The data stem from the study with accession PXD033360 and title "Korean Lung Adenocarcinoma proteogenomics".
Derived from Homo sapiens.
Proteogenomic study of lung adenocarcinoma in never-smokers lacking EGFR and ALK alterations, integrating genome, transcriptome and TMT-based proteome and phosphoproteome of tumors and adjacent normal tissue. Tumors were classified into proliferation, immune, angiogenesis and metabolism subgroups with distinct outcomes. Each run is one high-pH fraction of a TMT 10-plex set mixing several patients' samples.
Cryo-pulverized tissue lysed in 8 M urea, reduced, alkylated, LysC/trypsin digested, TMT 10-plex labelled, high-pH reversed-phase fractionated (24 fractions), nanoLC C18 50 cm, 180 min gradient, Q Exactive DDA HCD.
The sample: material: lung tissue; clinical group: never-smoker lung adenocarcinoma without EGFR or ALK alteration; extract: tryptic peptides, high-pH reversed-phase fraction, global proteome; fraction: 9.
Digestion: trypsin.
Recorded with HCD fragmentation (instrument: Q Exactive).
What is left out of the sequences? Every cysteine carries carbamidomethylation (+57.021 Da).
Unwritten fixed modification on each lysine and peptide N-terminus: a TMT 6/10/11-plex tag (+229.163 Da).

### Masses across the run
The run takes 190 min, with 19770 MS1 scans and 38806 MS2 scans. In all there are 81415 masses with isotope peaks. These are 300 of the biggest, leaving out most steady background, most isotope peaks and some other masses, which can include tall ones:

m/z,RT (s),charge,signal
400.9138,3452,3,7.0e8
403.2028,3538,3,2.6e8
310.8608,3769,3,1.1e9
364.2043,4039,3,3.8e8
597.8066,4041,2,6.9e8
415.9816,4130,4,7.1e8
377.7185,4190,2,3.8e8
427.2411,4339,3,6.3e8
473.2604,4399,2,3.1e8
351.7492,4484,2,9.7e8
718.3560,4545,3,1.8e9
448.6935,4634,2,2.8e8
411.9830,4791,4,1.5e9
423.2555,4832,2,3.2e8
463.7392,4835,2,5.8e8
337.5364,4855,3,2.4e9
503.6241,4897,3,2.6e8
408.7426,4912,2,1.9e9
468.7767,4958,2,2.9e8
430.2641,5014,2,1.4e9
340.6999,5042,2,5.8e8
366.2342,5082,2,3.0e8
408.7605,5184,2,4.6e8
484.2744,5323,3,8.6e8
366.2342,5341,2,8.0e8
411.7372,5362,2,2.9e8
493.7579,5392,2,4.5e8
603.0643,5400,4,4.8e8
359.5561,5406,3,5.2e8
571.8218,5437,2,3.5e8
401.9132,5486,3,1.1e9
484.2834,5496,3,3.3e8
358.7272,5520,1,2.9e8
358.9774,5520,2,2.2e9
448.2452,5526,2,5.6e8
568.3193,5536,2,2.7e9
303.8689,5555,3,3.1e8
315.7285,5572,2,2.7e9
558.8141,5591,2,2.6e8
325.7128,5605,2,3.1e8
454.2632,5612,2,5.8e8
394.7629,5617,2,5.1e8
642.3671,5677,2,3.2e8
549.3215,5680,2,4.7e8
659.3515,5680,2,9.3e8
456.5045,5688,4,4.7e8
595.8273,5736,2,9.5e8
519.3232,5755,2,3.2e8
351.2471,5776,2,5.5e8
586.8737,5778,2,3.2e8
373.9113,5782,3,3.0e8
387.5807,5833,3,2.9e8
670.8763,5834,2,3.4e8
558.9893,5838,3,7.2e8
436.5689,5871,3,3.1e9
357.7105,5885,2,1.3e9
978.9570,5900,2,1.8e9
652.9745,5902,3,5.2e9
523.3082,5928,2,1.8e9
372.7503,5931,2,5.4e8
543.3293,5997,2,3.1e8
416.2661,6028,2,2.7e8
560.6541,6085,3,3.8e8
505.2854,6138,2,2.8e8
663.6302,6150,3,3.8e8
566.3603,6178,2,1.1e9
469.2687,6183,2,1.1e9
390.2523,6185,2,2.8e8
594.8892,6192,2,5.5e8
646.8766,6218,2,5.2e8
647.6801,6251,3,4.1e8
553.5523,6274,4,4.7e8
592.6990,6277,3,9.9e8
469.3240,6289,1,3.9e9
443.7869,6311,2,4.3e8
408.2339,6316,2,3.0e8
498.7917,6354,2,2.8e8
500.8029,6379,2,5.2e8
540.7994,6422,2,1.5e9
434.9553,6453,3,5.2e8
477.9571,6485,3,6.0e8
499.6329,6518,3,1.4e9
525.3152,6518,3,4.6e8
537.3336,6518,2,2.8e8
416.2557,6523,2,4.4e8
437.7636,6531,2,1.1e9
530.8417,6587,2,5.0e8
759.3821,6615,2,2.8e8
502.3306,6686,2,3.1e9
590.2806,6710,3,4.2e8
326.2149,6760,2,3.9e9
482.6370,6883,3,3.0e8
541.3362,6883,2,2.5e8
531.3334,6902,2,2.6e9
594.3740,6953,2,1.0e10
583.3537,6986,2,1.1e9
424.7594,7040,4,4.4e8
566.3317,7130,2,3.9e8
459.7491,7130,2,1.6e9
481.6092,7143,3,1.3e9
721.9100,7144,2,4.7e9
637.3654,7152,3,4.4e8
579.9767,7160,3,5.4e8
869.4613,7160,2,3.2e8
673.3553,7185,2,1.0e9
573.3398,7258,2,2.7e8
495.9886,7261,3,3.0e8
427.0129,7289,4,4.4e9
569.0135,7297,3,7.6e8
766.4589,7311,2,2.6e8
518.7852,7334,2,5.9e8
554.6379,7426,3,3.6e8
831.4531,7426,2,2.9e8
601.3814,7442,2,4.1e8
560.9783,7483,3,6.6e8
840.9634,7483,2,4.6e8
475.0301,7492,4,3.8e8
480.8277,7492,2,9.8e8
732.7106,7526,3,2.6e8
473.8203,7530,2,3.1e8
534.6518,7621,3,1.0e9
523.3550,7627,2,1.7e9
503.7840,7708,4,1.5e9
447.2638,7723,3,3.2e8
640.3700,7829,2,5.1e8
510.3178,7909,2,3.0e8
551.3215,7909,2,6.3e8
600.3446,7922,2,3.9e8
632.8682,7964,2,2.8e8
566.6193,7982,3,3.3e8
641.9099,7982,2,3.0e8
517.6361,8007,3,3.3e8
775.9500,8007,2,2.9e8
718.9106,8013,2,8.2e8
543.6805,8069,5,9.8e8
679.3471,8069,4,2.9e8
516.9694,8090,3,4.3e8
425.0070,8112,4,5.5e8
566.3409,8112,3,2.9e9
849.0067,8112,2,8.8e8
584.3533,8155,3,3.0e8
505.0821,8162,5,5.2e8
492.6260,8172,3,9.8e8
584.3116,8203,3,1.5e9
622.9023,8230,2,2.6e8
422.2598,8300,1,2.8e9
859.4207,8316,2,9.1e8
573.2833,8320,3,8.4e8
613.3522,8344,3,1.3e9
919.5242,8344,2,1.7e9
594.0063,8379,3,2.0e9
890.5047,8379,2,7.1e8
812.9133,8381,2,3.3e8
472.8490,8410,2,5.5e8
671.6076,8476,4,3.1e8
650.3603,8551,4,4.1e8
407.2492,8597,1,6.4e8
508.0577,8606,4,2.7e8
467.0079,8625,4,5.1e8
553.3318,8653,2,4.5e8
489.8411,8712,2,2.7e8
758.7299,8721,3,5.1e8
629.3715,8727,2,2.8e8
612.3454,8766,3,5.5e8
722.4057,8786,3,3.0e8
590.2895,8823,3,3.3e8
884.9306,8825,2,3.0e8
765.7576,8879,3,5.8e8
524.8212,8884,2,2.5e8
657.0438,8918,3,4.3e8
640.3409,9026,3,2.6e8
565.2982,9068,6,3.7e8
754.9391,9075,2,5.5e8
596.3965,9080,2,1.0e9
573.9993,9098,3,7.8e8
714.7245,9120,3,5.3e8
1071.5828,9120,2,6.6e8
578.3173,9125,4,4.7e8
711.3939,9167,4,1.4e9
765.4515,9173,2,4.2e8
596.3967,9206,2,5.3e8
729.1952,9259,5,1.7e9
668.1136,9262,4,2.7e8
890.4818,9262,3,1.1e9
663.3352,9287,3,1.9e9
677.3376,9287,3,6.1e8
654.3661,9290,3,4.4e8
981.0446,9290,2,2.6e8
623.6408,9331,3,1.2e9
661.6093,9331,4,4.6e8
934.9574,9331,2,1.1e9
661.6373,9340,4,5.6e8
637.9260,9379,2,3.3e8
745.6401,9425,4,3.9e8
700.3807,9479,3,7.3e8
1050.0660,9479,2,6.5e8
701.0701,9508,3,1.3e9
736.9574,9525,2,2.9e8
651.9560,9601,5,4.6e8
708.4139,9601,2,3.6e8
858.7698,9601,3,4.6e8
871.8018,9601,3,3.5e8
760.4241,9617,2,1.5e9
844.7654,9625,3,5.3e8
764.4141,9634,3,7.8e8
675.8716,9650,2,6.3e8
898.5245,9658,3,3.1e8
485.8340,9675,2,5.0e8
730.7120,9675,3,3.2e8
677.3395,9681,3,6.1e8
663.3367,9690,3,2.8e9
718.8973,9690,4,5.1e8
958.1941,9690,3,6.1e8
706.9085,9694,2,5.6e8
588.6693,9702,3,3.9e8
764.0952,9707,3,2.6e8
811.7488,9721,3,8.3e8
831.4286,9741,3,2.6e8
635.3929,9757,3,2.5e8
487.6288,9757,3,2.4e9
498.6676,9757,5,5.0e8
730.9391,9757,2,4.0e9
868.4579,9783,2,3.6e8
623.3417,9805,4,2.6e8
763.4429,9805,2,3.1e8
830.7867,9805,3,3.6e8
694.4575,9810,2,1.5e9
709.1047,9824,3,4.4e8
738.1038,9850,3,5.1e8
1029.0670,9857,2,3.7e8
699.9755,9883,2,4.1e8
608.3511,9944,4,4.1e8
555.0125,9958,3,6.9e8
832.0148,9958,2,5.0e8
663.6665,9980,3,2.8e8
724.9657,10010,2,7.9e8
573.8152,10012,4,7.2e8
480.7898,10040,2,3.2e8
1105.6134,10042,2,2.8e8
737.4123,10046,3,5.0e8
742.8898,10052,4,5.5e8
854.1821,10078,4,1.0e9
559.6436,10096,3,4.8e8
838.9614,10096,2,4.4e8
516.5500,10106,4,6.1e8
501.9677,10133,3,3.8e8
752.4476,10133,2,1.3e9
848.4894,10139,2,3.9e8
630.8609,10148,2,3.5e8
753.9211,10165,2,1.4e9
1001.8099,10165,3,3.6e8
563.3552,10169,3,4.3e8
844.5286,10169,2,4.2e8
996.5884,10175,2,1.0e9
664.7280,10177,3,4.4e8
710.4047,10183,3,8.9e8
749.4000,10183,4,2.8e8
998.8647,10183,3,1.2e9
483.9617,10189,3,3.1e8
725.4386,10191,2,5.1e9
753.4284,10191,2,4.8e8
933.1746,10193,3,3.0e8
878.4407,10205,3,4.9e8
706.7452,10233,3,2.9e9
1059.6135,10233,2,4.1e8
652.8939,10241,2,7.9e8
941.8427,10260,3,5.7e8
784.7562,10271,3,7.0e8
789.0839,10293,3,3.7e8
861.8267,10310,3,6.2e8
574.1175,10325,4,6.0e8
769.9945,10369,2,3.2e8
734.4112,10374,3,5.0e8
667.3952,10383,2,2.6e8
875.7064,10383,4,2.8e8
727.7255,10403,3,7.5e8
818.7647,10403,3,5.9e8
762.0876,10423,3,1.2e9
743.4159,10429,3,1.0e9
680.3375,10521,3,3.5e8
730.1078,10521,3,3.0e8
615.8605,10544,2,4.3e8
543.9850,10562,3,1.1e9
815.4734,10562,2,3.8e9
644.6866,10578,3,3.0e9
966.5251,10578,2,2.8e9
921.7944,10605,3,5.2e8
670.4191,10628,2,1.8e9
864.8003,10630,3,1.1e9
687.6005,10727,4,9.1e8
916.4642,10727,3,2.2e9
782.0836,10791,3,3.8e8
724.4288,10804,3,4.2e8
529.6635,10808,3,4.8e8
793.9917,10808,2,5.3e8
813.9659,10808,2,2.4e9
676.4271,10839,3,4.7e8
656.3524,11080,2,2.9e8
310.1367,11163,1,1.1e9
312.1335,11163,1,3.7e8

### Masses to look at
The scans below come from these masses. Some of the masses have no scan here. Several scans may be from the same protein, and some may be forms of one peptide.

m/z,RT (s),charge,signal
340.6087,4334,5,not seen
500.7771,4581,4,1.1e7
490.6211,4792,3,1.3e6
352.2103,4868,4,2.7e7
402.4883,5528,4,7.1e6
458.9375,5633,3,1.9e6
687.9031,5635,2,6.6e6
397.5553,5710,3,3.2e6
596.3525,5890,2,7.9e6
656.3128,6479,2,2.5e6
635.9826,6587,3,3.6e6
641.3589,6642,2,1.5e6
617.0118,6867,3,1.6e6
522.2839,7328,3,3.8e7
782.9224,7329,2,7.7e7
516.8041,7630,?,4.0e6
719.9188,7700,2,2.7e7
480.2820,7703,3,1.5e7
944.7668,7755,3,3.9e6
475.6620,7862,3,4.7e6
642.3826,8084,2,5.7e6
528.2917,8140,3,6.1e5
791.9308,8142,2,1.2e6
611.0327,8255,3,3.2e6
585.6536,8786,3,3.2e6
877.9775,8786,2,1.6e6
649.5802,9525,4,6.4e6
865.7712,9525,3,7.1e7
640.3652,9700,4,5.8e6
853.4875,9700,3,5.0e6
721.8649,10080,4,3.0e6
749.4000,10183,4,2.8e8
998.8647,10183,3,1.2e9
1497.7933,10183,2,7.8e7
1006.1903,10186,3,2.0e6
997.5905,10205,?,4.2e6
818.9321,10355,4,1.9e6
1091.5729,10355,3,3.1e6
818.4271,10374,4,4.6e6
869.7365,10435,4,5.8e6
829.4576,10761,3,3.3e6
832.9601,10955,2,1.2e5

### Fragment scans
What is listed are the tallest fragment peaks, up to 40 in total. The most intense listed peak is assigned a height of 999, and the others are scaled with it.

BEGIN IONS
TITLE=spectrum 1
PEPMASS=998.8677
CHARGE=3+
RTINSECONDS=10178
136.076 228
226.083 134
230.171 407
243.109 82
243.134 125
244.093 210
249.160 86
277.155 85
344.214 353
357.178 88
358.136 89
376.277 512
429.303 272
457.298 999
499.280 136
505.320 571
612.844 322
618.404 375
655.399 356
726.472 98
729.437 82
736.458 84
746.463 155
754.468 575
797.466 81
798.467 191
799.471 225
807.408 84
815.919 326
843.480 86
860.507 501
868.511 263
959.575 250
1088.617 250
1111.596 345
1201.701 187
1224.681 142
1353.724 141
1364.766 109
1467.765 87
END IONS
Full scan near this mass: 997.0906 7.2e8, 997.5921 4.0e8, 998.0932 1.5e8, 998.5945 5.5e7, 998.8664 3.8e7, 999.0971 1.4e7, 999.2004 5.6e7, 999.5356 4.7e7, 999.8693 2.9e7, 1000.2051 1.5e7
Identified fragments: y1 +K = 376.277, y2 +E = 505.320, y3 +L = 618.404, y4 +Q = 746.463, y5 +N = 860.507, y6 +V = 959.575, y7 +E = 1088.617, y8 +L = 1201.701, y9 +Y = 1364.766, b1 +N = 344.214, b2 +I = 457.298, b4 +PT = 655.399, b5 +V = 754.468, b6 +N = 868.511, b8 +EN = 1111.596, b9 +L = 1224.681, b10 +E = 1353.724, b11 +N = 1467.765, y4-NH3 = 729.437, y5-NH3 = 843.480, b5-H2O = 736.458, a2 = 429.303, a5 = 726.472, internal NE-H2O = 226.083, internal NQ = 243.109, internal LE = 243.134, internal NE = 244.093, internal YL-CO = 249.160, internal YL = 277.155, internal ENL = 357.178, internal NEN = 358.136, Imm-Y = 136.076, intact tag = 230.171
Best hit: NIPTVNENLENYYLEVNQLEK, probability 0.99
Protein: Lumican (LUM, P51884)

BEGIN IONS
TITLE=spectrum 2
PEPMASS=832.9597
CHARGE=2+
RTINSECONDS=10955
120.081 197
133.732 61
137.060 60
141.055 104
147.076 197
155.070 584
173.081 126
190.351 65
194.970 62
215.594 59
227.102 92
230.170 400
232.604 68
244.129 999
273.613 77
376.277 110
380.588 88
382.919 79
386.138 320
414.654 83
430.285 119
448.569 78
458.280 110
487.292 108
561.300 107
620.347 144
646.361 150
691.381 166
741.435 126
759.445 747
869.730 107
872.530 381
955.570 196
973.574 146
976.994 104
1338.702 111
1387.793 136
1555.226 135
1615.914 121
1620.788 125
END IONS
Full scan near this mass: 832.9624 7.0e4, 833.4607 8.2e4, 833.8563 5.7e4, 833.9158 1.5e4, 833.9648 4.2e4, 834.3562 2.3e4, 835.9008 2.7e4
Identified fragments: y1 +Q = 147.076, y2 +P = 244.129, y5 +FGL = 561.300, b2 +DL = 458.280, b4 +ST = 646.361, b5 +L = 759.445, b6 +L = 872.530, b7 +T = 973.574, y2-NH3 = 227.102, b5-H2O = 741.435, b7-H2O = 955.570, a2 = 430.285, Imm-F = 120.081, intact tag = 230.170
Best hit: DLSTLLTMFGLPQ, probability 0.99
Protein: Peroxisomal targeting signal 1 receptor (PEX5, P50542)

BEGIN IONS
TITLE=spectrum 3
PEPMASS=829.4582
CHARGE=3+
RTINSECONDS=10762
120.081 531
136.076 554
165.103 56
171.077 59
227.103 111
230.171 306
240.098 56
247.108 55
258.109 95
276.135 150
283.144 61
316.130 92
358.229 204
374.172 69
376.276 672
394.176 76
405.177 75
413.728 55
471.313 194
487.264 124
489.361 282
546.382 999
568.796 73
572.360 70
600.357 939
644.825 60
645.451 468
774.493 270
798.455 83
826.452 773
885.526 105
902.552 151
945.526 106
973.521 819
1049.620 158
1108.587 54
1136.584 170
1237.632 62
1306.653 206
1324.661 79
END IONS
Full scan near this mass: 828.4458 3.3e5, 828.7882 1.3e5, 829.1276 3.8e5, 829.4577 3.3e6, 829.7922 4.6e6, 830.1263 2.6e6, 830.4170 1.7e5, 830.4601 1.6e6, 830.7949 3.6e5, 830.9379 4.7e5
Identified fragments: y1 +K = 376.276, y2 +L = 489.361, y3 +G = 546.382, y4 +V = 645.451, y5 +E = 774.493, y6 +Q = 902.552, y7 +F = 1049.620, b1 +Q = 358.229, b2 +L = 471.313, b3 +E = 600.357, b5 +PE = 826.452, b6 +F = 973.521, b7 +Y = 1136.584, b8 +T = 1237.632, b9 +S = 1324.661, y6-NH3 = 885.526, b9-H2O = 1306.653, a3 = 572.360, a5 = 798.455, a6 = 945.526, a7 = 1108.587, internal EP = 227.103, internal QE-H2O = 240.098, internal QE = 258.109, internal FQ = 276.135, internal PEF = 374.172, internal FQE = 405.177, Imm-F = 120.081, Imm-Y = 136.076, intact tag = 230.171
Best hit: QLEPEFYTSLFQEVGLK, probability 0.99
Protein: Ral GTPase-activating protein subunit beta (RALGAPB, Q86X10)

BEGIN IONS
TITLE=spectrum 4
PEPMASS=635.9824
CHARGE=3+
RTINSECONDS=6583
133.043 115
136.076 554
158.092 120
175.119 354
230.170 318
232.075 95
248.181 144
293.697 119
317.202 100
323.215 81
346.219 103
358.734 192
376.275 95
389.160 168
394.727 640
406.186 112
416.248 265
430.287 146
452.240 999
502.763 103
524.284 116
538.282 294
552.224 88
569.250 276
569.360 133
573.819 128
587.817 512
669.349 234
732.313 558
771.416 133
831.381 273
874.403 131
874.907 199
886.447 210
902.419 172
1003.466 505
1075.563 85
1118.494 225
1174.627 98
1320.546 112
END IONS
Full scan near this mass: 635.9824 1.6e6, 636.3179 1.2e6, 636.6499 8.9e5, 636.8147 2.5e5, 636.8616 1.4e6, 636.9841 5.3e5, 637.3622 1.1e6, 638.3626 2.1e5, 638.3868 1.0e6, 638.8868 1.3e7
Identified fragments: y1 +R = 175.119, y3 +CA = 406.186, y4 +Y = 569.250, y5 +Y = 732.313, y6 +V = 831.381, y7 +A = 902.419, y8 +T = 1003.466, y9 +D = 1118.494, y11 +SD = 1320.546, b1 +S = 317.202, b2 +L = 430.287, b3++ +R = 293.697, b5++ +SD = 394.727, b6++ +D = 452.240, b7++ +T = 502.763, b8 +A = 1075.563, b8++ = 538.282, b9 +V = 1174.627, b9++ = 587.817, b10++ +Y = 669.349, y1-NH3 = 158.092, y3-NH3 = 389.160, y4-NH3 = 552.224, b3-NH3 = 569.360, b5-NH3 = 771.416, b6-NH3 = 886.447, internal CA = 232.075, Imm-C(cam) = 133.043, Imm-Y = 136.076, intact tag = 230.170
Best hit: SLRSDDTAVYYCAR, probability 0.99
Protein: Immunoglobulin heavy variable 1-18 (IGHV1-18, A0A0C4DH31)

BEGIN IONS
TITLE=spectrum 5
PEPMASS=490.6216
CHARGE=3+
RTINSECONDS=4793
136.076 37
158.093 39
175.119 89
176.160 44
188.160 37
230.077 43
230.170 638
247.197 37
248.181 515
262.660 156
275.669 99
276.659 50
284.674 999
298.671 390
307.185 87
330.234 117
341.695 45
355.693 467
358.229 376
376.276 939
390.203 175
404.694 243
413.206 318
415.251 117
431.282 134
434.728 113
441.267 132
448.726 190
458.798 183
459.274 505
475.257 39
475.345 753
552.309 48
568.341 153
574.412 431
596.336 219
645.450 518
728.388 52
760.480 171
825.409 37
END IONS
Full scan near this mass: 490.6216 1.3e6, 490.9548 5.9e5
Identified fragments: y1 +K = 376.276, y2 +V = 475.345, y3 +V = 574.412, y4 +A = 645.450, y5 +N(+0.98) = 760.480, b1 +Q = 358.229, b2 +T = 459.274, b3 +H = 596.336, b3++ = 298.671, b4++ +N = 355.693, b5 +N(+0.98) = 825.409, b5++ = 413.206, b6++ +A = 448.726, b2-H2O = 441.267, b5-NH3++ = 404.694, a1 = 330.234, a2 = 431.282, a3 = 568.341, internal NN(+0.98) = 230.077, intact tag = 230.170
Best hit: QTHNN(+0.98)AVVK, probability 0.99
Protein: Hexokinase-1 (HK1, P19367)

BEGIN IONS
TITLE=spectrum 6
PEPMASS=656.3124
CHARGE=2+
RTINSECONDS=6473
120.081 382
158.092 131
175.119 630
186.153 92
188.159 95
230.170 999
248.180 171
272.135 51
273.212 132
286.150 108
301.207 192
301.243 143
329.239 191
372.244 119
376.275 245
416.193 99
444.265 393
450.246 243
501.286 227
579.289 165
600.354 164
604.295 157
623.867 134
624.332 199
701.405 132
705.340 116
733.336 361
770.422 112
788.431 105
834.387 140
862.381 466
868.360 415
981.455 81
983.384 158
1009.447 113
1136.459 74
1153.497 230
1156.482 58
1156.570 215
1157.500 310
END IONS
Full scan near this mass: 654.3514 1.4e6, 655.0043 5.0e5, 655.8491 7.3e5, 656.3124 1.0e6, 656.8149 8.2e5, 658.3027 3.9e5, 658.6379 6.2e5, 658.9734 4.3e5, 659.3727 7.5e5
Identified fragments: y1 +R = 175.119, y3 +FQ = 450.246, y4 +E = 579.289, y6 +CE = 868.360, y7 +D = 983.384, b1 +V = 329.239, b2 +D = 444.265, b3 +C = 604.295, b4 +E = 733.336, b5 +E = 862.381, b6 +F = 1009.447, y1-NH3 = 158.092, y2-NH3 = 286.150, a1 = 301.243, a4 = 705.340, a5 = 834.387, a6 = 981.455, Imm-F = 120.081, intact tag = 230.170
Best hit: VDCEEFQR, probability 0.99
Protein: Collagen alpha-1(XVIII) chain (COL18A1, P39060)

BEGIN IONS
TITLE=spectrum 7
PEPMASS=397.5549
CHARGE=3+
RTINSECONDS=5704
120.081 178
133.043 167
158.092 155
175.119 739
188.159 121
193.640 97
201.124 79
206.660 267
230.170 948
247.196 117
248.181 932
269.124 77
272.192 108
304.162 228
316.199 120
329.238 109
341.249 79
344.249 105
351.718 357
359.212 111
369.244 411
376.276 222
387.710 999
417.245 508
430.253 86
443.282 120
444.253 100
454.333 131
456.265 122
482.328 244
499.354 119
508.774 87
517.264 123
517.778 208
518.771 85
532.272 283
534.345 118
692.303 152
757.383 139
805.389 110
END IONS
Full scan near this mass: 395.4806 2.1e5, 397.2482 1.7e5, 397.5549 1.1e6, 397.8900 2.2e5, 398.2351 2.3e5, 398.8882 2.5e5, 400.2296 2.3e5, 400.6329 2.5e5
Identified fragments: y1 +R = 175.119, y2 +E = 304.162, y3 +L = 417.245, y4 +D = 532.272, y5 +C = 692.303, y6 +L = 805.389, b1++ +R = 193.640, b2 +L = 499.354, b4++ +CD = 387.710, b5++ +L = 444.253, b6++ +E = 508.774, y1-NH3 = 158.092, b2-NH3 = 482.328, b4-NH3 = 757.383, Imm-C(cam) = 133.043, intact tag = 230.170
Best hit: RLCDLER, probability 0.99
Protein: Mitotic interactor and substrate of PLK1 (MISP, Q8IVT2)

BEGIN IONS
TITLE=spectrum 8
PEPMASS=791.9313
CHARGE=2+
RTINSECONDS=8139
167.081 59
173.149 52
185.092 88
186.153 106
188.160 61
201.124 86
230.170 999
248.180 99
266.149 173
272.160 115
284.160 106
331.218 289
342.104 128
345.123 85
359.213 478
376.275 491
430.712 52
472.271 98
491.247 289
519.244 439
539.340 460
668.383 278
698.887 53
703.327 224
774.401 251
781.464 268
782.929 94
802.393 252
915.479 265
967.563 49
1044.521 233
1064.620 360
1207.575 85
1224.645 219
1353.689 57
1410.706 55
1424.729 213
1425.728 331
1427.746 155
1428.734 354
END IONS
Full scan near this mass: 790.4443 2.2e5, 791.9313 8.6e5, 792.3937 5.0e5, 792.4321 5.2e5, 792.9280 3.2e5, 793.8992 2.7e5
Identified fragments: y1 +K = 376.275, y2 +Y = 539.340, y3 +E = 668.383, y4 +L = 781.464, y6 +SV = 967.563, y7 +P = 1064.620, y8 +C = 1224.645, b1 +E = 359.213, b2 +C = 519.244, b4 +PS = 703.327, b5 +V = 802.393, b6 +L = 915.479, b7 +E = 1044.521, b8 +Y = 1207.575, a1 = 331.218, a2 = 491.247, a5 = 774.401, p-H2O++ = 782.929, internal PS-H2O = 167.081, internal PS = 185.092, internal PSV-H2O = 266.149, internal PSV = 284.160, internal CPS = 345.123, intact tag = 230.170
Best hit: ECPSVLEYK, probability 0.99
Protein: Phosphoserine aminotransferase (PSAT1, Q9Y617)

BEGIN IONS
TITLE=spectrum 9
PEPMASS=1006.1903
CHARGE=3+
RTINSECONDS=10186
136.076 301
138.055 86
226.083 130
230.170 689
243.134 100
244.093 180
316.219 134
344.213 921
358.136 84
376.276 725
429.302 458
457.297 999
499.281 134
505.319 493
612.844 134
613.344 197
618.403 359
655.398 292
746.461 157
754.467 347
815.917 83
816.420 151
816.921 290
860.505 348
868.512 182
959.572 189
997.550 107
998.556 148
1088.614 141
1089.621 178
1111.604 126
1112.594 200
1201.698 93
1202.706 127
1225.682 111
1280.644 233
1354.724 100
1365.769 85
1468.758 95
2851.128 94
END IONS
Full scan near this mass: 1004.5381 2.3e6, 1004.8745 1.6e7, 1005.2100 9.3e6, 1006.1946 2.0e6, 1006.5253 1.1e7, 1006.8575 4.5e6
Against scan 1, this peptide measures about 21.97 Da heavier. Recurring here: that scan's y1, y2, y3, y4, y5, y6, y7 and y8.
Identified fragments: y1 +K = 376.276, y2 +E = 505.319, y3 +L = 618.403, y4 +Q = 746.461, y5 +N = 860.505, y6 +V = 959.572, y7 +E = 1088.614, y8 +L = 1201.698, y19++ = 1280.644, b1 +N = 344.213, b2 +I = 457.297, b4 +PT = 655.398, b5 +V = 754.467, b6 +N = 868.512, b7 +E = 997.550, b8 +N = 1111.604, a1 = 316.219, a2 = 429.302, internal NE-H2O = 226.083, internal LE = 243.134, internal NE = 244.093, internal NEN = 358.136, Imm-Y = 136.076, intact tag = 230.170, y7 isotope = 1089.621, y8 isotope = 1202.706
Best hit: NIPTVNENLENYYLEVNQLEK with a sodium ion in place of a proton (+21.982 Da); the site is not settled, probability 0.90
Protein: Lumican (LUM, P51884)

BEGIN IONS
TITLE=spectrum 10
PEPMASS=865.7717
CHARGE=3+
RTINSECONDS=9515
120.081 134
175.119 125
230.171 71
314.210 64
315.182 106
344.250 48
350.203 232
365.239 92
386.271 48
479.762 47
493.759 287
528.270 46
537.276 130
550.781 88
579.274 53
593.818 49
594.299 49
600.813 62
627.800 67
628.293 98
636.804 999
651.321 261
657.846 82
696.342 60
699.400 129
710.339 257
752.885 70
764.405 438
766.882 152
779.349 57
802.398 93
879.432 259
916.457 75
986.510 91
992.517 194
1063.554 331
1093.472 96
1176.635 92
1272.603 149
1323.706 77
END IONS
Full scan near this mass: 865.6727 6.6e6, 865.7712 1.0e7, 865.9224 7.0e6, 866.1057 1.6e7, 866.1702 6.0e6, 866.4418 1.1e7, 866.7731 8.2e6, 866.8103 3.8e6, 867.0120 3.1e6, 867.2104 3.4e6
Identified fragments: y1 +R = 175.119, y4 +TNF = 537.276, y5 +G = 594.299, y6 +G = 651.321, y7 +L = 764.405, y8 +D = 879.432, y9 +L = 992.517, y10 +A = 1063.554, y11 +L = 1176.635, y12 +F = 1323.706, b1 +R = 386.271, b4 +TPD = 699.400, b4++ = 350.203, b7 +GTE = 986.510, b7++ = 493.759, b8++ +N = 550.781, b10 +GD = 1272.603, b10++ = 636.804, b11++ +F = 710.339, b12++ +L = 766.882, b13++ +A = 802.398, b15++ +LD = 916.457, b10-H2O++ = 627.800, b10-NH3++ = 628.293, Imm-F = 120.081, intact tag = 230.171
Best hit: RTPDGTENGDFLALDLGGTNFR, probability 0.99
Protein: Hexokinase-1 (HK1, P19367)

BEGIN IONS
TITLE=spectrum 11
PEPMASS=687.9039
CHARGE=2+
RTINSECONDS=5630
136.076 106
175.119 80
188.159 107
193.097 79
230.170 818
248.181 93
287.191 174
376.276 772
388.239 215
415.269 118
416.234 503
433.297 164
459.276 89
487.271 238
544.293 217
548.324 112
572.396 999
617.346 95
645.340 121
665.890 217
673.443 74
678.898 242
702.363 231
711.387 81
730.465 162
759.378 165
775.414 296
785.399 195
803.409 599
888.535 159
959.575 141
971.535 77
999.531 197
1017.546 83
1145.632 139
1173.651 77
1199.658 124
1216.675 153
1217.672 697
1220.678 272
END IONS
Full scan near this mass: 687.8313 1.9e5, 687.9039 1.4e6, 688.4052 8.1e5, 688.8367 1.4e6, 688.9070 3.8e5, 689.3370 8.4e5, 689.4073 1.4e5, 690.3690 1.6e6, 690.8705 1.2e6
Identified fragments: y1 +K = 376.276, y3 +PV = 572.396, y4 +T = 673.443, y5 +G = 730.465, y7 +GT = 888.535, y8 +A = 959.575, b1 +G = 287.191, b2 +E = 416.234, b3 +A = 487.271, b4 +G = 544.293, b5 +T = 645.340, b6 +G = 702.363, b7 +T = 803.409, b9 +PV = 999.531, b7-H2O = 785.399, a2 = 388.239, a3 = 459.276, a5 = 617.346, a7 = 775.414, a9 = 971.535, p-H2O++ = 678.898, intact tag = 230.170
Best hit: GEAGTGTPVK, probability 0.99
Protein: 5-oxoprolinase (OPLAH, O14841)

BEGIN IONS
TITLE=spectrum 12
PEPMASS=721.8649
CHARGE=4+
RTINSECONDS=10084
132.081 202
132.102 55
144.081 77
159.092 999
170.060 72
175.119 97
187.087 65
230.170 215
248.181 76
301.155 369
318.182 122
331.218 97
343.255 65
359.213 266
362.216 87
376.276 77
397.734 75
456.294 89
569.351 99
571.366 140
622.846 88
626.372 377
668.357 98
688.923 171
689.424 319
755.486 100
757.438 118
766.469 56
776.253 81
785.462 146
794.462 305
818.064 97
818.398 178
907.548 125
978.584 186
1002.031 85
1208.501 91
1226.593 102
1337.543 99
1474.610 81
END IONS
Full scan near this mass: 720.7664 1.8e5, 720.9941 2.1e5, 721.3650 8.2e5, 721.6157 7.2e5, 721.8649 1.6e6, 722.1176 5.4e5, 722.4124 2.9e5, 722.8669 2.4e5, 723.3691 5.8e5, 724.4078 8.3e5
Identified fragments: y1 +I = 132.102, y2 +W = 318.182, b1 +E = 359.213, b3 +PL = 569.351, b4 +G = 626.372, b6 +PA = 794.462, b7 +L = 907.548, b8 +A = 978.584, b10++ +HE = 622.846, b12++ +LR = 757.438, b17++ = 1002.031, b17+++ = 668.357, b21++ = 1226.593, b21+++ = 818.064, a1 = 331.218, a6 = 766.469, Imm-W = 159.092, intact tag = 230.170, b21+++ isotope = 818.398
Best hit: EPLGPALAHELRYPGGDCSSDIWI with an M+2 precursor, probability 0.99
Protein: Methanethiol oxidase (SELENBP1, Q13228)

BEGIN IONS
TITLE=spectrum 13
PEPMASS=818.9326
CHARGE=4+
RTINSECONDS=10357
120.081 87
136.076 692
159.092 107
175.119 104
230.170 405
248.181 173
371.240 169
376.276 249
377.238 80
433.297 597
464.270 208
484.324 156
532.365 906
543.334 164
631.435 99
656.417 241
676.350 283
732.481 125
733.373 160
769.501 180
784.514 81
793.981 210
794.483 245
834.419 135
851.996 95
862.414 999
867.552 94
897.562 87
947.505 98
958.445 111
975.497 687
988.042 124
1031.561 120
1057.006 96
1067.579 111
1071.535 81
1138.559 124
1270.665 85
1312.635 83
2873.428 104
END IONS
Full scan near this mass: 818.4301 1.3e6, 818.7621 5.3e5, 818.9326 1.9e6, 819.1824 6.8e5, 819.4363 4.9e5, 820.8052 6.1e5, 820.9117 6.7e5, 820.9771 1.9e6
Identified fragments: y1 +K = 376.276, y2 +G = 433.297, y3 +V = 532.365, y4 +V = 631.435, y5 +T = 732.481, y12++ = 793.981, y16++ = 988.042, y17++ +S = 1031.561, b1 +F = 377.238, b2 +S = 464.270, b4 +PD = 676.350, b5 +G = 733.373, b6 +E = 862.414, b7 +L = 975.497, b8 +Y = 1138.559, a6 = 834.419, a7 = 947.505, internal TLR = 371.240, internal TLRL = 484.324, Imm-F = 120.081, Imm-Y = 136.076, Imm-W = 159.092, intact tag = 230.170, y12++ isotope = 794.483
Best hit: FSPDGELYASGSEDGTLRLWQTVVGK with an M+2 precursor, probability 0.99
Protein: Serine-threonine kinase receptor-associated protein (STRAP, Q9Y3F4)

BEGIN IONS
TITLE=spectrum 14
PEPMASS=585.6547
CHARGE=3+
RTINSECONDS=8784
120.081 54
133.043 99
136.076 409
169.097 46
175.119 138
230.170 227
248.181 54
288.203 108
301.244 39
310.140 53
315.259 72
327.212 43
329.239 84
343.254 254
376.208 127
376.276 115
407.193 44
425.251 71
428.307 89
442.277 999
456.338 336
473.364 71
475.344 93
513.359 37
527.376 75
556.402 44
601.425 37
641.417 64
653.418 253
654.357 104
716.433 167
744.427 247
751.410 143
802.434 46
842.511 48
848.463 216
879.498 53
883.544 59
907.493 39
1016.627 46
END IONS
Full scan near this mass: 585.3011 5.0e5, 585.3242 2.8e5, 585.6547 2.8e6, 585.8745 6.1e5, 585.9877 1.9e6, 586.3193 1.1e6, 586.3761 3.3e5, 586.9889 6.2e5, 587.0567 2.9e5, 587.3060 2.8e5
Identified fragments: y1 +R = 175.119, y4 +PAV = 442.277, y6 +PD = 654.357, y7 +P = 751.410, y7++ = 376.208, y8 +P = 848.463, b1 +L = 343.254, b2 +L = 456.338, b4 +QC = 744.427, b5 +Y = 907.493, y3-H2O = 327.212, y4-NH3 = 425.251, a1 = 315.259, a3 = 556.402, a4 = 716.433, a5 = 879.498, internal PA = 169.097, internal PPD = 310.140, internal PPPD = 407.193, Imm-C(cam) = 133.043, Imm-Y = 136.076, intact tag = 230.170
Best hit: LLQCYPPPDPAVR, probability 0.99
Protein: AP-2 complex subunit alpha-2 (AP2A2, O94973)
Likely also present: VIAQLEIR (2+), giving y2 = 288.203, b3 = 513.359, b4 = 641.417, y7 = 842.511, b6 = 883.544

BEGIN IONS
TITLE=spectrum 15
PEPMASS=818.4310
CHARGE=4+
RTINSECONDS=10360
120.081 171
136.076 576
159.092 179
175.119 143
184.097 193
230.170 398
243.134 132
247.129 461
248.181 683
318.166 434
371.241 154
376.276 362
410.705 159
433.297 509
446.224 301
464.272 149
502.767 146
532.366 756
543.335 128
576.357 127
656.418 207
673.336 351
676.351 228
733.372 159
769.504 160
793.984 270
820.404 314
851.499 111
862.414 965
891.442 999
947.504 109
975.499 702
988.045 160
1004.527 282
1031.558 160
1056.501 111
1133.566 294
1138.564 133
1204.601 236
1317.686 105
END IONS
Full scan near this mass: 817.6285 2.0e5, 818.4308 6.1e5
Identified fragments: y1 +K = 376.276, y2 +G = 433.297, y3 +V = 532.366, y12++ = 793.984, y13++ +D = 851.499, y16++ +GSE = 988.045, y17++ +S = 1031.558, b2 +FS = 464.272, b4 +PD = 676.351, b5 +G = 733.372, b6 +E = 862.414, b7 +L = 975.499, b8 +Y = 1138.564, b18++ = 1056.501, a7 = 947.504, internal EL = 243.134, internal TLR = 371.241, Imm-F = 120.081, Imm-Y = 136.076, Imm-W = 159.092, intact tag = 230.170
Best hit: FSPDGELYASGSEDGTLRLWQTVVGK, probability 0.99
Protein: Serine-threonine kinase receptor-associated protein (STRAP, Q9Y3F4)

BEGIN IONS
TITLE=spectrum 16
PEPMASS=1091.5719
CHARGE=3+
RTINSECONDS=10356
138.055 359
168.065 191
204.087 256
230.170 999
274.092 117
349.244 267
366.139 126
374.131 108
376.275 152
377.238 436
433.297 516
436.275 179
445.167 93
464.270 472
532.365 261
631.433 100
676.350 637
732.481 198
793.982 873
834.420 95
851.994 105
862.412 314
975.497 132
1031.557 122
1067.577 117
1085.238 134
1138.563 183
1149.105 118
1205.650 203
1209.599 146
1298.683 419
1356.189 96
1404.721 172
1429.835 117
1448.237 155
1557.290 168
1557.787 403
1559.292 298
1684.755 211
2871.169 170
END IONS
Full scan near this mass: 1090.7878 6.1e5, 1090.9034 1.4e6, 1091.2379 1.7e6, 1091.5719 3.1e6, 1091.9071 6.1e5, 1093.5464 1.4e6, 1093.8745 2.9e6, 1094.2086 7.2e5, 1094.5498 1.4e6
Identified fragments: y1 +K = 376.275, y2 +G = 433.297, y3 +V = 532.365, y4 +V = 631.433, y5 +T = 732.481, y13++ = 851.994, y18++ = 1067.577, y19++ +Y = 1149.105, y20++ +L = 1205.650, y22++ +GE = 1298.683, y23++ +D = 1356.189, y24++ +P = 1404.721, y25++ +S = 1448.237, b1 +F = 377.238, b2 +S = 464.270, b4 +PD = 676.350, b6 +GE = 862.412, b7 +L = 975.497, b8 +Y = 1138.563, b9 +A = 1209.599, b14 = 1684.755, a1 = 349.244, a2 = 436.275, a6 = 834.420, p-H2O+++ = 1085.238, intact tag = 230.170
Best hit: FSPDGELYASGSEDGTLRLWQ(+0.98)TVVGK with an M+1 precursor, probability 0.90
Protein: Serine-threonine kinase receptor-associated protein (STRAP, Q9Y3F4)

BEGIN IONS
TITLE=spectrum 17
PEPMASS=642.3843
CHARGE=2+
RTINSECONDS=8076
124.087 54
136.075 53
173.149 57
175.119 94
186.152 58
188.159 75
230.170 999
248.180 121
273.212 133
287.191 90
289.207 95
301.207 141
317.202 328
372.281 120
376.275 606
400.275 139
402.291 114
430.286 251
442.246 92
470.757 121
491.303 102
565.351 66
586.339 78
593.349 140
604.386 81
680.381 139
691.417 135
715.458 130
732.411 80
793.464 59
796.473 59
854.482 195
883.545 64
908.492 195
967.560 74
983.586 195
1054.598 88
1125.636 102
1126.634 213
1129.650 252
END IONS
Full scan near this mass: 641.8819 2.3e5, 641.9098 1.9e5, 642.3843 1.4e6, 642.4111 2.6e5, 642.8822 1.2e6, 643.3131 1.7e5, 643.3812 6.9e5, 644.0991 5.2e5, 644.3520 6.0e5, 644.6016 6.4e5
Identified fragments: y1 +K = 376.275, y2 +D = 491.303, y3 +L = 604.386, y4 +S = 691.417, y5 +Y = 854.482, y6 +I = 967.560, b1 +S = 317.202, b2 +I = 430.286, b3 +Y = 593.349, b4 +S = 680.381, b5 +L = 793.464, b6 +D = 908.492, a1 = 289.207, a2 = 402.291, a3 = 565.351, Imm-Y = 136.075, intact tag = 230.170
Best hit: SIYSLDK, probability 0.99
Protein: Large ribosomal subunit protein mL62 (MRPL58, Q14197)

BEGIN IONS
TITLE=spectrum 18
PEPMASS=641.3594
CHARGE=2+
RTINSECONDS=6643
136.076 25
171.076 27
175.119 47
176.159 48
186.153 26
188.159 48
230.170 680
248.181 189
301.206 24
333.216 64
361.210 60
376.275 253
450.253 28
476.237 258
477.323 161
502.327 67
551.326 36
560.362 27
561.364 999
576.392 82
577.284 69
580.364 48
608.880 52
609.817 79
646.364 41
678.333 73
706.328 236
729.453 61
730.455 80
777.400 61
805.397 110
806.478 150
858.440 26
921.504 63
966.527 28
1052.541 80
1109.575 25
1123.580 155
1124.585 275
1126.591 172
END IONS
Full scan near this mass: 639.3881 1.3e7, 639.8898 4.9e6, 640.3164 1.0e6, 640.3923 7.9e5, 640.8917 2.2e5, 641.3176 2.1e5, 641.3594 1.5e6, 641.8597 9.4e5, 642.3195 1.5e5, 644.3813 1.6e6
Identified fragments: y1 +K = 376.275, y2 +T = 477.323, y3 +V = 576.392, y5 +TE = 806.478, y6 +D = 921.504, b1 +M = 361.210, b2 +D = 476.237, b3 +T = 577.284, b4 +E = 706.328, b5 +V = 805.397, a1 = 333.216, a4 = 678.333, a5 = 777.400, intact tag = 230.170
Best hit: MDTEVTK, probability 0.99
Protein: AP-2 complex subunit alpha-2 (AP2A2, O94973)

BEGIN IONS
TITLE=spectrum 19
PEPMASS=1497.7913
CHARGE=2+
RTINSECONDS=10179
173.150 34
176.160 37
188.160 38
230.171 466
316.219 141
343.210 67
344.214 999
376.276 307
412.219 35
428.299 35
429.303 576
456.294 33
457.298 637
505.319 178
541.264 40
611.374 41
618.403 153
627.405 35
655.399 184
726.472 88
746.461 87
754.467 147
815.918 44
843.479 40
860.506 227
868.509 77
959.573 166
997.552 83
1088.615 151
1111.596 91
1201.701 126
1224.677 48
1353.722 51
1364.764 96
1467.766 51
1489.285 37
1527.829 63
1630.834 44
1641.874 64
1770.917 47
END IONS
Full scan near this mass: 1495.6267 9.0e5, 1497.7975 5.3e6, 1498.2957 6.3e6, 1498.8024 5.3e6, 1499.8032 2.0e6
Same neutral mass as scan 1, in a different charge state and at about the same time. The peaks in common include that scan's y2, y3, y4, y5, y6, y7, y8 and y9.
Identified fragments: y1 +K = 376.276, y2 +E = 505.319, y3 +L = 618.403, y4 +Q = 746.461, y5 +N = 860.506, y6 +V = 959.573, y7 +E = 1088.615, y8 +L = 1201.701, y9 +Y = 1364.764, y10 +Y = 1527.829, y11 +N = 1641.874, y12 +E = 1770.917, b1 +N = 344.214, b2 +I = 457.298, b4 +PT = 655.399, b5 +V = 754.467, b6 +N = 868.509, b7 +E = 997.552, b8 +N = 1111.596, b9 +L = 1224.677, b10 +E = 1353.722, b11 +N = 1467.766, b12 +Y = 1630.834, y5-NH3 = 843.479, a1 = 316.219, a2 = 429.303, a4 = 627.405, a5 = 726.472, p-NH3++ = 1489.285, internal PTVN = 412.219, internal PTVNE = 541.264, intact tag = 230.171
Best hit: NIPTVNENLENYYLEVNQLEK, probability 0.99
Protein: Lumican (LUM, P51884)

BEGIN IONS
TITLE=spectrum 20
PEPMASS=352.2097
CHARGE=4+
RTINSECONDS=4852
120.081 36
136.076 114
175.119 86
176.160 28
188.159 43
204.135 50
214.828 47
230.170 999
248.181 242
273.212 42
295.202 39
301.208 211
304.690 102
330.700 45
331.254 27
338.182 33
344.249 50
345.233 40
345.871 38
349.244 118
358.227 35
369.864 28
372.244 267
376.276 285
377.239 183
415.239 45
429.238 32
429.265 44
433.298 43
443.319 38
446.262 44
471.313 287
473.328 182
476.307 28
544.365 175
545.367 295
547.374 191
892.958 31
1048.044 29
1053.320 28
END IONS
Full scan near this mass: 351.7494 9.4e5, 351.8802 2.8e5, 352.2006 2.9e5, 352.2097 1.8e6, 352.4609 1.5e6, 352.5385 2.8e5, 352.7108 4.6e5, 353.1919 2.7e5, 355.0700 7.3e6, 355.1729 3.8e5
Identified fragments: none
Best hit: not identified

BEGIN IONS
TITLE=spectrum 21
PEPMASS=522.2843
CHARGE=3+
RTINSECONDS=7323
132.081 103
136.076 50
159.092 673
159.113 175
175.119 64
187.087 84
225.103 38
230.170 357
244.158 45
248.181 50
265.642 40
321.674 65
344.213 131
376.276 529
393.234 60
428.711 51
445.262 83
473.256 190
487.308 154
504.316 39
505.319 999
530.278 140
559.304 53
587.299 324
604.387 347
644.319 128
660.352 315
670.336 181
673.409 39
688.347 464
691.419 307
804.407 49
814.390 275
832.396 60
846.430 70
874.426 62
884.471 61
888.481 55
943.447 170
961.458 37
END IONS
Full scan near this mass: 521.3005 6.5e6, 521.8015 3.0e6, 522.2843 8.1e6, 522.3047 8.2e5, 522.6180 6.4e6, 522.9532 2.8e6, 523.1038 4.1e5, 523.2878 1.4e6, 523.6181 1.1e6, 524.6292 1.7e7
Identified fragments: y1 +K = 376.276, y2 +E = 505.319, y3 +V = 604.387, y4 +S = 691.419, b1 +N = 344.213, b2 +E = 473.256, b3 +G = 530.278, b4 +G = 587.299, b5 +T = 688.347, b6 +W = 874.426, b7 +S = 961.458, y2-H2O = 487.308, y2-H2O++ = 244.158, y4-H2O = 673.409, b5-H2O = 670.336, b7-H2O = 943.447, a2 = 445.262, a4 = 559.304, a5 = 660.352, a6 = 846.430, Imm-W = 159.092, intact tag = 230.170
Best hit: NEGGTWSVEK, probability 0.99
Protein: Methanethiol oxidase (SELENBP1, Q13228)

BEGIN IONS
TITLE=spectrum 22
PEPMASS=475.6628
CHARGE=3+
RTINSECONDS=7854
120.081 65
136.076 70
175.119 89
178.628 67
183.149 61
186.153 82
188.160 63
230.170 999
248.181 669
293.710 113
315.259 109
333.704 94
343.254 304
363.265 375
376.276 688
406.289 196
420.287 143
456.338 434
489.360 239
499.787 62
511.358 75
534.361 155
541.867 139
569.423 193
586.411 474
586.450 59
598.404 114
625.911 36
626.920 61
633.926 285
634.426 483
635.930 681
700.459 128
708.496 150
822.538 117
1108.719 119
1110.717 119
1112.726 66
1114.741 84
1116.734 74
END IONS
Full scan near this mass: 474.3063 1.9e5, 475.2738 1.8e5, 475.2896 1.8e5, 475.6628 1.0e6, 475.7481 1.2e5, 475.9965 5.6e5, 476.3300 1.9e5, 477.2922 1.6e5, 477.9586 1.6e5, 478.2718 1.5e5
Identified fragments: y1 +K = 376.276, y2 +I = 489.360, y3 +P = 586.411, y3++ = 293.710, y4 +N = 700.459, y7++ +IIR = 541.867, b1 +I = 343.254, b2 +I = 456.338, b3 +I = 569.423, b4++ +R = 363.265, b5++ +N = 420.287, b4-NH3 = 708.496, b5-NH3 = 822.538, a1 = 315.259, intact tag = 230.170
Best hit: IIIRNPIK, probability 0.99
Protein: RNA-binding protein 15 (RBM15, Q96T37)

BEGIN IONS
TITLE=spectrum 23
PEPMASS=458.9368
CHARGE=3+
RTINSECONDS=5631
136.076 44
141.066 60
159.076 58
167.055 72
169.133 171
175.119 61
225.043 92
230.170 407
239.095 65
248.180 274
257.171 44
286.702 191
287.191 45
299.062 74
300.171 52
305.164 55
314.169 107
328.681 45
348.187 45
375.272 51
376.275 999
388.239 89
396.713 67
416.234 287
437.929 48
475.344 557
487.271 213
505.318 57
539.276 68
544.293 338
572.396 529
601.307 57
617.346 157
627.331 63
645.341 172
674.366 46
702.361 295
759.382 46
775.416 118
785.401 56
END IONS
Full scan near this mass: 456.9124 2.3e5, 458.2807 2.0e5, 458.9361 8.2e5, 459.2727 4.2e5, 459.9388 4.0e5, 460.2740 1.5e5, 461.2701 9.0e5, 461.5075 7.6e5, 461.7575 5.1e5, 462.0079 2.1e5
Same neutral mass as scan 11, at another charge and at about the same time. The peaks in common include scan 11's b1, b2, b3, b4, b5, b6, y1 and y3.
Identified fragments: y1 +K = 376.275, y2 +V = 475.344, y3 +P = 572.396, y3++ = 286.702, b1 +G = 287.191, b2 +E = 416.234, b3 +A = 487.271, b4 +G = 544.293, b5 +T = 645.341, b6 +G = 702.361, b5-H2O = 627.331, b7-H2O = 785.401, a2 = 388.239, a5 = 617.346, a6 = 674.366, internal GT-H2O = 141.066, internal GT = 159.076, intact tag = 230.170
Best hit: GEAGTGTPVK, probability 0.99
Protein: 5-oxoprolinase (OPLAH, O14841)

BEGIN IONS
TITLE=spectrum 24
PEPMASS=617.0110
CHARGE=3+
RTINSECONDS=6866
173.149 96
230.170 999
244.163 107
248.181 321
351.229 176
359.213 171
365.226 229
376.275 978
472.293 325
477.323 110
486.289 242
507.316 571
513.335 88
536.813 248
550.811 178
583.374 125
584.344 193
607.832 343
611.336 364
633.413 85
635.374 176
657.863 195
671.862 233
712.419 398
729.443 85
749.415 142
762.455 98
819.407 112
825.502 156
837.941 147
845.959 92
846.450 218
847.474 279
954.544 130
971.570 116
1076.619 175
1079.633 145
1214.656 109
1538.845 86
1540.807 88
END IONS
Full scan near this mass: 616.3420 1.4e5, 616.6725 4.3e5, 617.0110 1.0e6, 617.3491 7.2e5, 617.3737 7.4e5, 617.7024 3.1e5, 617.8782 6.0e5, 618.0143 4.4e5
Identified fragments: y1 +K = 376.275, y2 +M = 507.316, y3 +Q = 635.374, y4 +N = 749.415, b2++ +TR = 244.163, b4 +LE = 729.443, b4++ = 365.226, b6 +LE = 971.570, b6++ = 486.289, b7++ +E = 550.811, b8 +N = 1214.656, b8++ = 607.832, b9++ +Q = 671.862, b3-NH3 = 583.374, b4-NH3 = 712.419, b5-NH3 = 825.502, b6-NH3 = 954.544, p-NH3+++ = 611.336, intact tag = 230.170
Best hit: TRLELEENQMK, probability 0.99
Protein: ATP-binding cassette sub-family F member 2 (ABCF2, Q9UG63)

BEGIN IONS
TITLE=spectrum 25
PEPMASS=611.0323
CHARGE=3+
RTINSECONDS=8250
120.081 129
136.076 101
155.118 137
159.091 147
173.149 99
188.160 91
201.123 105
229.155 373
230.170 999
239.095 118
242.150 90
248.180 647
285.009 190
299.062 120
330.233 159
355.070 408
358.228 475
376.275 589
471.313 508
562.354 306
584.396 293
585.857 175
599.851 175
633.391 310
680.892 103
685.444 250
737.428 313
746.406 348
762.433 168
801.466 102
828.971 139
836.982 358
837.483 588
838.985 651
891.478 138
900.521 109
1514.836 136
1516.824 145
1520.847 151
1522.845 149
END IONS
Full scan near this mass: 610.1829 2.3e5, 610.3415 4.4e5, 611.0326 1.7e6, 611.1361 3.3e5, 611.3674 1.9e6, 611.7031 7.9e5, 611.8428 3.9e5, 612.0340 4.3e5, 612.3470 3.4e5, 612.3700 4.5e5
Identified fragments: y1 +K = 376.275, y2 +W = 562.354, y3 +A = 633.391, y4 +E = 762.433, y5 +E = 891.478, y9++ = 680.892, y10++ +L = 737.428, b1 +Q = 358.228, b2 +L = 471.313, b3 +I = 584.396, b4 +T = 685.444, b8++ = 599.851, a1 = 330.233, Imm-W = 159.091, intact tag = 230.170
Best hit: QLITVREEAWK, probability 0.99
Protein: Supervillin (SVIL, O95425)

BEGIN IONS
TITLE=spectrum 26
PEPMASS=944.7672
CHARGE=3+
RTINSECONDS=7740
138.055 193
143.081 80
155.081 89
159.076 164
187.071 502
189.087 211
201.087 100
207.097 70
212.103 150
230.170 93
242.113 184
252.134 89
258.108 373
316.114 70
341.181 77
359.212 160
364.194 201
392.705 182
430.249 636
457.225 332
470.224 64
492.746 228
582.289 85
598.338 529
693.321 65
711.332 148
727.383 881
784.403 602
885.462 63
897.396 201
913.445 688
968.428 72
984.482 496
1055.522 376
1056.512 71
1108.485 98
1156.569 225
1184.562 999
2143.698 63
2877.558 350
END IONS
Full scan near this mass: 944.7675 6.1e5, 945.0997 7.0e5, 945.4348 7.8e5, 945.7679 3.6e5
Identified fragments: y2 +TS = 207.097, b1 +E = 359.212, b2 +A = 430.249, b4 +PA = 598.338, b5 +E = 727.383, b6 +G = 784.403, b7 +E = 913.445, b8 +A = 984.482, b9 +A = 1055.522, b10 +E = 1184.562, y2-H2O = 189.087, a10 = 1156.569, internal AA = 143.081, internal PG = 155.081, internal AS = 159.076, internal EG = 187.071, internal AE = 201.087, internal PGS = 242.113, internal AEG = 258.108, internal EGE = 316.114, internal PTAA = 341.181, internal PTAAE = 470.224, intact tag = 230.170
Best hit: EAPAEGEAAEPGSPTAAEGEAASAASSTS, probability 0.90
Protein: Myristoylated alanine-rich C-kinase substrate (MARCKS, P29966)

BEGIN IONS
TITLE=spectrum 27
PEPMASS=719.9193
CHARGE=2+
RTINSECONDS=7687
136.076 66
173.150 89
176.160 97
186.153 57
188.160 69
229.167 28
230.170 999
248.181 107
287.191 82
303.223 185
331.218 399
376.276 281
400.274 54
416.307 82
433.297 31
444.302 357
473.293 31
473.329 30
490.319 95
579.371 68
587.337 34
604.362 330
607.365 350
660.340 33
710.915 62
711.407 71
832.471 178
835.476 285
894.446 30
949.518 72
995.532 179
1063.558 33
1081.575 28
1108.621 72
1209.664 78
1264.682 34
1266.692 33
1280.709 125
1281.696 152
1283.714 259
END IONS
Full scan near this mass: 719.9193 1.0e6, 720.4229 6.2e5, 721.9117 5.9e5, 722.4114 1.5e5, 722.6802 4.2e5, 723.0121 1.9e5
Identified fragments: y1 +K = 376.276, y2 +N = 490.319, y3 +N = 604.362, y5 +LD = 832.471, y6 +Y = 995.532, y7 +L = 1108.621, b1 +T = 331.218, b2 +L = 444.302, b3 +Y = 607.365, b5 +LD = 835.476, b6 +N = 949.518, b7 +N = 1063.558, y2-NH3 = 473.293, y3-NH3 = 587.337, a1 = 303.223, a2 = 416.307, a3 = 579.371, p-H2O++ = 710.915, p-NH3++ = 711.407, Imm-Y = 136.076, intact tag = 230.170
Best hit: TLYLDNNK, probability 0.99
Protein: Lumican (LUM, P51884)

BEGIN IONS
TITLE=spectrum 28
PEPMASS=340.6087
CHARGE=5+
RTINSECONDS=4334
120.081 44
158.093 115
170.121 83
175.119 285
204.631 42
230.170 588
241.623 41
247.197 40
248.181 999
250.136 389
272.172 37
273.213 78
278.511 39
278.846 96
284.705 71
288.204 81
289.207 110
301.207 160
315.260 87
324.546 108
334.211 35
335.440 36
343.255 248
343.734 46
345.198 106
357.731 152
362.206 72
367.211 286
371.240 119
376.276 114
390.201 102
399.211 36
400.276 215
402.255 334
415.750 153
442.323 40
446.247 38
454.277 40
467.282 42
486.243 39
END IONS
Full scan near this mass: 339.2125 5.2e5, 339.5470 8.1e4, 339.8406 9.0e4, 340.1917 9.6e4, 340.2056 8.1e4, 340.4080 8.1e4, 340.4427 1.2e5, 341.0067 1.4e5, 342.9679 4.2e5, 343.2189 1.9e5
Identified fragments: none
Best hit: not identified

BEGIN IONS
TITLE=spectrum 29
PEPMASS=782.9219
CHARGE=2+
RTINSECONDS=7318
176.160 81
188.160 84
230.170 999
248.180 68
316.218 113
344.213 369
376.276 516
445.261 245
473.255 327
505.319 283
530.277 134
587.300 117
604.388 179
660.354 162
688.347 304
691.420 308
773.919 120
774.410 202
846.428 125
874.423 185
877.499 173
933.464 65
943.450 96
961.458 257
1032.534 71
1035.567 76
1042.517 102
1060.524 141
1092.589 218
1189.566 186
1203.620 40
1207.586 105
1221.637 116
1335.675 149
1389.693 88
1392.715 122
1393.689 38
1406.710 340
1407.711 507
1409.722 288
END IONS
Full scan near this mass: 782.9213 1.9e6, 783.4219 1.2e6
Same neutral mass as scan 21, in a different charge state and at about the same time. The peaks in common include that scan's b4, b5, b6, b7, y1, y2, y3 and y4.
Identified fragments: y1 +K = 376.276, y2 +E = 505.319, y3 +V = 604.388, y4 +S = 691.420, y5 +W = 877.499, y7 +GT = 1035.567, y8 +G = 1092.589, y9 +E = 1221.637, b1 +N = 344.213, b2 +E = 473.255, b3 +G = 530.277, b4 +G = 587.300, b5 +T = 688.347, b6 +W = 874.423, b7 +S = 961.458, b8 +V = 1060.524, b9 +E = 1189.566, y9-H2O = 1203.620, b7-H2O = 943.450, b8-H2O = 1042.517, a1 = 316.218, a2 = 445.261, a5 = 660.354, a6 = 846.428, a7 = 933.464, a8 = 1032.534, p-H2O++ = 773.919, p-NH3++ = 774.410, intact tag = 230.170
Best hit: NEGGTWSVEK, probability 0.99
Protein: Methanethiol oxidase (SELENBP1, Q13228)

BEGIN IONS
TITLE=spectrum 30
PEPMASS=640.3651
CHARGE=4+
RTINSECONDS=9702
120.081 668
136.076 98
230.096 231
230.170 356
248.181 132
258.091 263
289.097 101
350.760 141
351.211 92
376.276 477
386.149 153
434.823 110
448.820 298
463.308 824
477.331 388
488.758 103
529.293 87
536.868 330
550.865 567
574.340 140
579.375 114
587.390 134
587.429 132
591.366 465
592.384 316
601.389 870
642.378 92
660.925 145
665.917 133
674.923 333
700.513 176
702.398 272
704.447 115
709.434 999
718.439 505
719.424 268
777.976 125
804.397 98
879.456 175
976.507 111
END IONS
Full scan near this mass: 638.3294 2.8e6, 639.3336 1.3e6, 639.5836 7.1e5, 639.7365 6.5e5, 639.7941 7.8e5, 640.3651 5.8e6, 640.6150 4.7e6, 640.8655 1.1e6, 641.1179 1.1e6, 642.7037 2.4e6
Identified fragments: y1 +K = 376.276, y2 +S = 463.308, y3 +Q = 591.366, y4 +Q = 719.424, y5 +C = 879.456, y6 +P = 976.507, y6++ = 488.758, b1 +K = 587.429, b2 +L = 700.513, b2++ = 350.760, b4++ +PV = 448.820, b5++ +G = 477.331, b6++ +F = 550.865, b7++ +T = 601.389, b8++ +F = 674.923, b9++ +S = 718.439, y3-NH3 = 574.340, y4-NH3 = 702.398, y4-H2O++ = 351.211, b7-H2O++ = 592.384, b8-H2O++ = 665.917, b9-H2O++ = 709.434, internal PC-CO = 230.096, internal PC = 258.091, internal CQ = 289.097, internal PCQ = 386.149, Imm-F = 120.081, intact tag = 230.170
Best hit: KLPVGFTFSFPCQQSK, probability 0.99
Protein: Hexokinase-1 (HK1, P19367)

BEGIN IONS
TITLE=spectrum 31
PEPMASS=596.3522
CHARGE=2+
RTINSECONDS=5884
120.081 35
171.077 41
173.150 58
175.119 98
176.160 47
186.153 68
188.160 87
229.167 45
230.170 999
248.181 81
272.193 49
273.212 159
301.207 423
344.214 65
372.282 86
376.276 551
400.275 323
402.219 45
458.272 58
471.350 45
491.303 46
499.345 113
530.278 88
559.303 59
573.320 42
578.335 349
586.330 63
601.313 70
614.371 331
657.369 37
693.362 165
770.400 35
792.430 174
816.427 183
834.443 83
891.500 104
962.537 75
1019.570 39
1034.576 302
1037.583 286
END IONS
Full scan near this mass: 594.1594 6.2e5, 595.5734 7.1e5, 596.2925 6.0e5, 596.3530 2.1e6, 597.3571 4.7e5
Identified fragments: y1 +K = 376.276, y2 +D = 491.303, y3 +S = 578.335, y4 +D = 693.362, y5 +V = 792.430, y6 +V = 891.500, b1 +A = 301.207, b2 +V = 400.275, b3 +V = 499.345, b4 +D = 614.371, b6 +SD = 816.427, a1 = 273.212, a2 = 372.282, a3 = 471.350, intact tag = 230.170
Best hit: AVVDSDK, probability 0.99
Protein: Probable ATP-dependent RNA helicase DDX46 (DDX46, Q7L014)

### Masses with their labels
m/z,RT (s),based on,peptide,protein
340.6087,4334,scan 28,unlabelled,-
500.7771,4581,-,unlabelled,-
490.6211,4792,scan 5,QTHNN(+0.98)AVVK,HK1
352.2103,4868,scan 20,unlabelled,-
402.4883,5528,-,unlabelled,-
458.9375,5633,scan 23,GEAGTGTPVK,OPLAH
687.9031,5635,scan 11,GEAGTGTPVK,OPLAH
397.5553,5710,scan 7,RLCDLER,MISP
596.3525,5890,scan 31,AVVDSDK,DDX46
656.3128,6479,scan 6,VDCEEFQR,COL18A1
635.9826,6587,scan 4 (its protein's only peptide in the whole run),SLRSDDTAVYYCAR,IGHV1-18 (rests on one peptide)
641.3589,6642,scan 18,MDTEVTK,AP2A2
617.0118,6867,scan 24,TRLELEENQMK,ABCF2
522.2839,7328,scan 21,NEGGTWSVEK,SELENBP1
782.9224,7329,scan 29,NEGGTWSVEK,SELENBP1
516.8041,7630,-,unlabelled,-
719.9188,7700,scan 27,TLYLDNNK,LUM
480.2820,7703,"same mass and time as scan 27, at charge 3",TLYLDNNK,LUM
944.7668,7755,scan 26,EAPAEGEAAEPGSPTAAEGEAASAASSTS,MARCKS
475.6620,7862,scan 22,IIIRNPIK,RBM15
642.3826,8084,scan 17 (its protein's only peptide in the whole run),SIYSLDK,MRPL58 (rests on one peptide)
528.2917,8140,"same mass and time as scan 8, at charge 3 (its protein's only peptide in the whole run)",ECPSVLEYK,PSAT1 (rests on one peptide)
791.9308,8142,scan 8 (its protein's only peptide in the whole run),ECPSVLEYK,PSAT1 (rests on one peptide)
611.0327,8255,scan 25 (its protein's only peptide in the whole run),QLITVREEAWK,SVIL (rests on one peptide)
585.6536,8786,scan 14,LLQCYPPPDPAVR,AP2A2
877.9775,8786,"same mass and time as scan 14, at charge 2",LLQCYPPPDPAVR,AP2A2
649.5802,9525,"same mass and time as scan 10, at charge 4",RTPDGTENGDFLALDLGGTNFR,HK1
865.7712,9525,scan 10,RTPDGTENGDFLALDLGGTNFR,HK1
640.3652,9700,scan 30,KLPVGFTFSFPCQQSK,HK1
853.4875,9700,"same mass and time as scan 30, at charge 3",KLPVGFTFSFPCQQSK,HK1
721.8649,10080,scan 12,EPLGPALAHELRYPGGDCSSDIWI with an M+2 precursor,SELENBP1
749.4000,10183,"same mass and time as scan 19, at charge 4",NIPTVNENLENYYLEVNQLEK,LUM
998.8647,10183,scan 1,NIPTVNENLENYYLEVNQLEK,LUM
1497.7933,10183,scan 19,NIPTVNENLENYYLEVNQLEK,LUM
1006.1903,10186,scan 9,NIPTVNENLENYYLEVNQLEK + a sodium ion in place of a proton (+21.982 Da) (site open),LUM
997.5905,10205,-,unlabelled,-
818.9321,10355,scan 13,FSPDGELYASGSEDGTLRLWQTVVGK with an M+2 precursor,STRAP
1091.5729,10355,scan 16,FSPDGELYASGSEDGTLRLWQ(+0.98)TVVGK with an M+1 precursor,STRAP
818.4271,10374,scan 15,FSPDGELYASGSEDGTLRLWQTVVGK,STRAP
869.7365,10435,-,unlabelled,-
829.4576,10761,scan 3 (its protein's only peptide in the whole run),QLEPEFYTSLFQEVGLK,RALGAPB (rests on one peptide)
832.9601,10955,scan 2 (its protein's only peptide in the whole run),DLSTLLTMFGLPQ,PEX5 (rests on one peptide)

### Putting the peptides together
- Scans 1, 9, 19 and 27: 2 peptides of Lumican (LUM, P51884). These scans cover residues 209-216 and 268-288 of its 338 residues.
- Scans 5, 10 and 30: 3 peptides of Hexokinase-1 (HK1, P19367). These scans cover residues 147-162, 502-510 and 518-539 of its 917 residues.
- Scans 12, 21 and 29: 2 peptides of Methanethiol oxidase (SELENBP1, Q13228). These scans cover residues 280-289 and 449-472 of its 472 residues.
- Scans 14 and 18: 2 peptides of AP-2 complex subunit alpha-2 (AP2A2, O94973). These scans cover residues 264-276 and 861-867 of its 939 residues.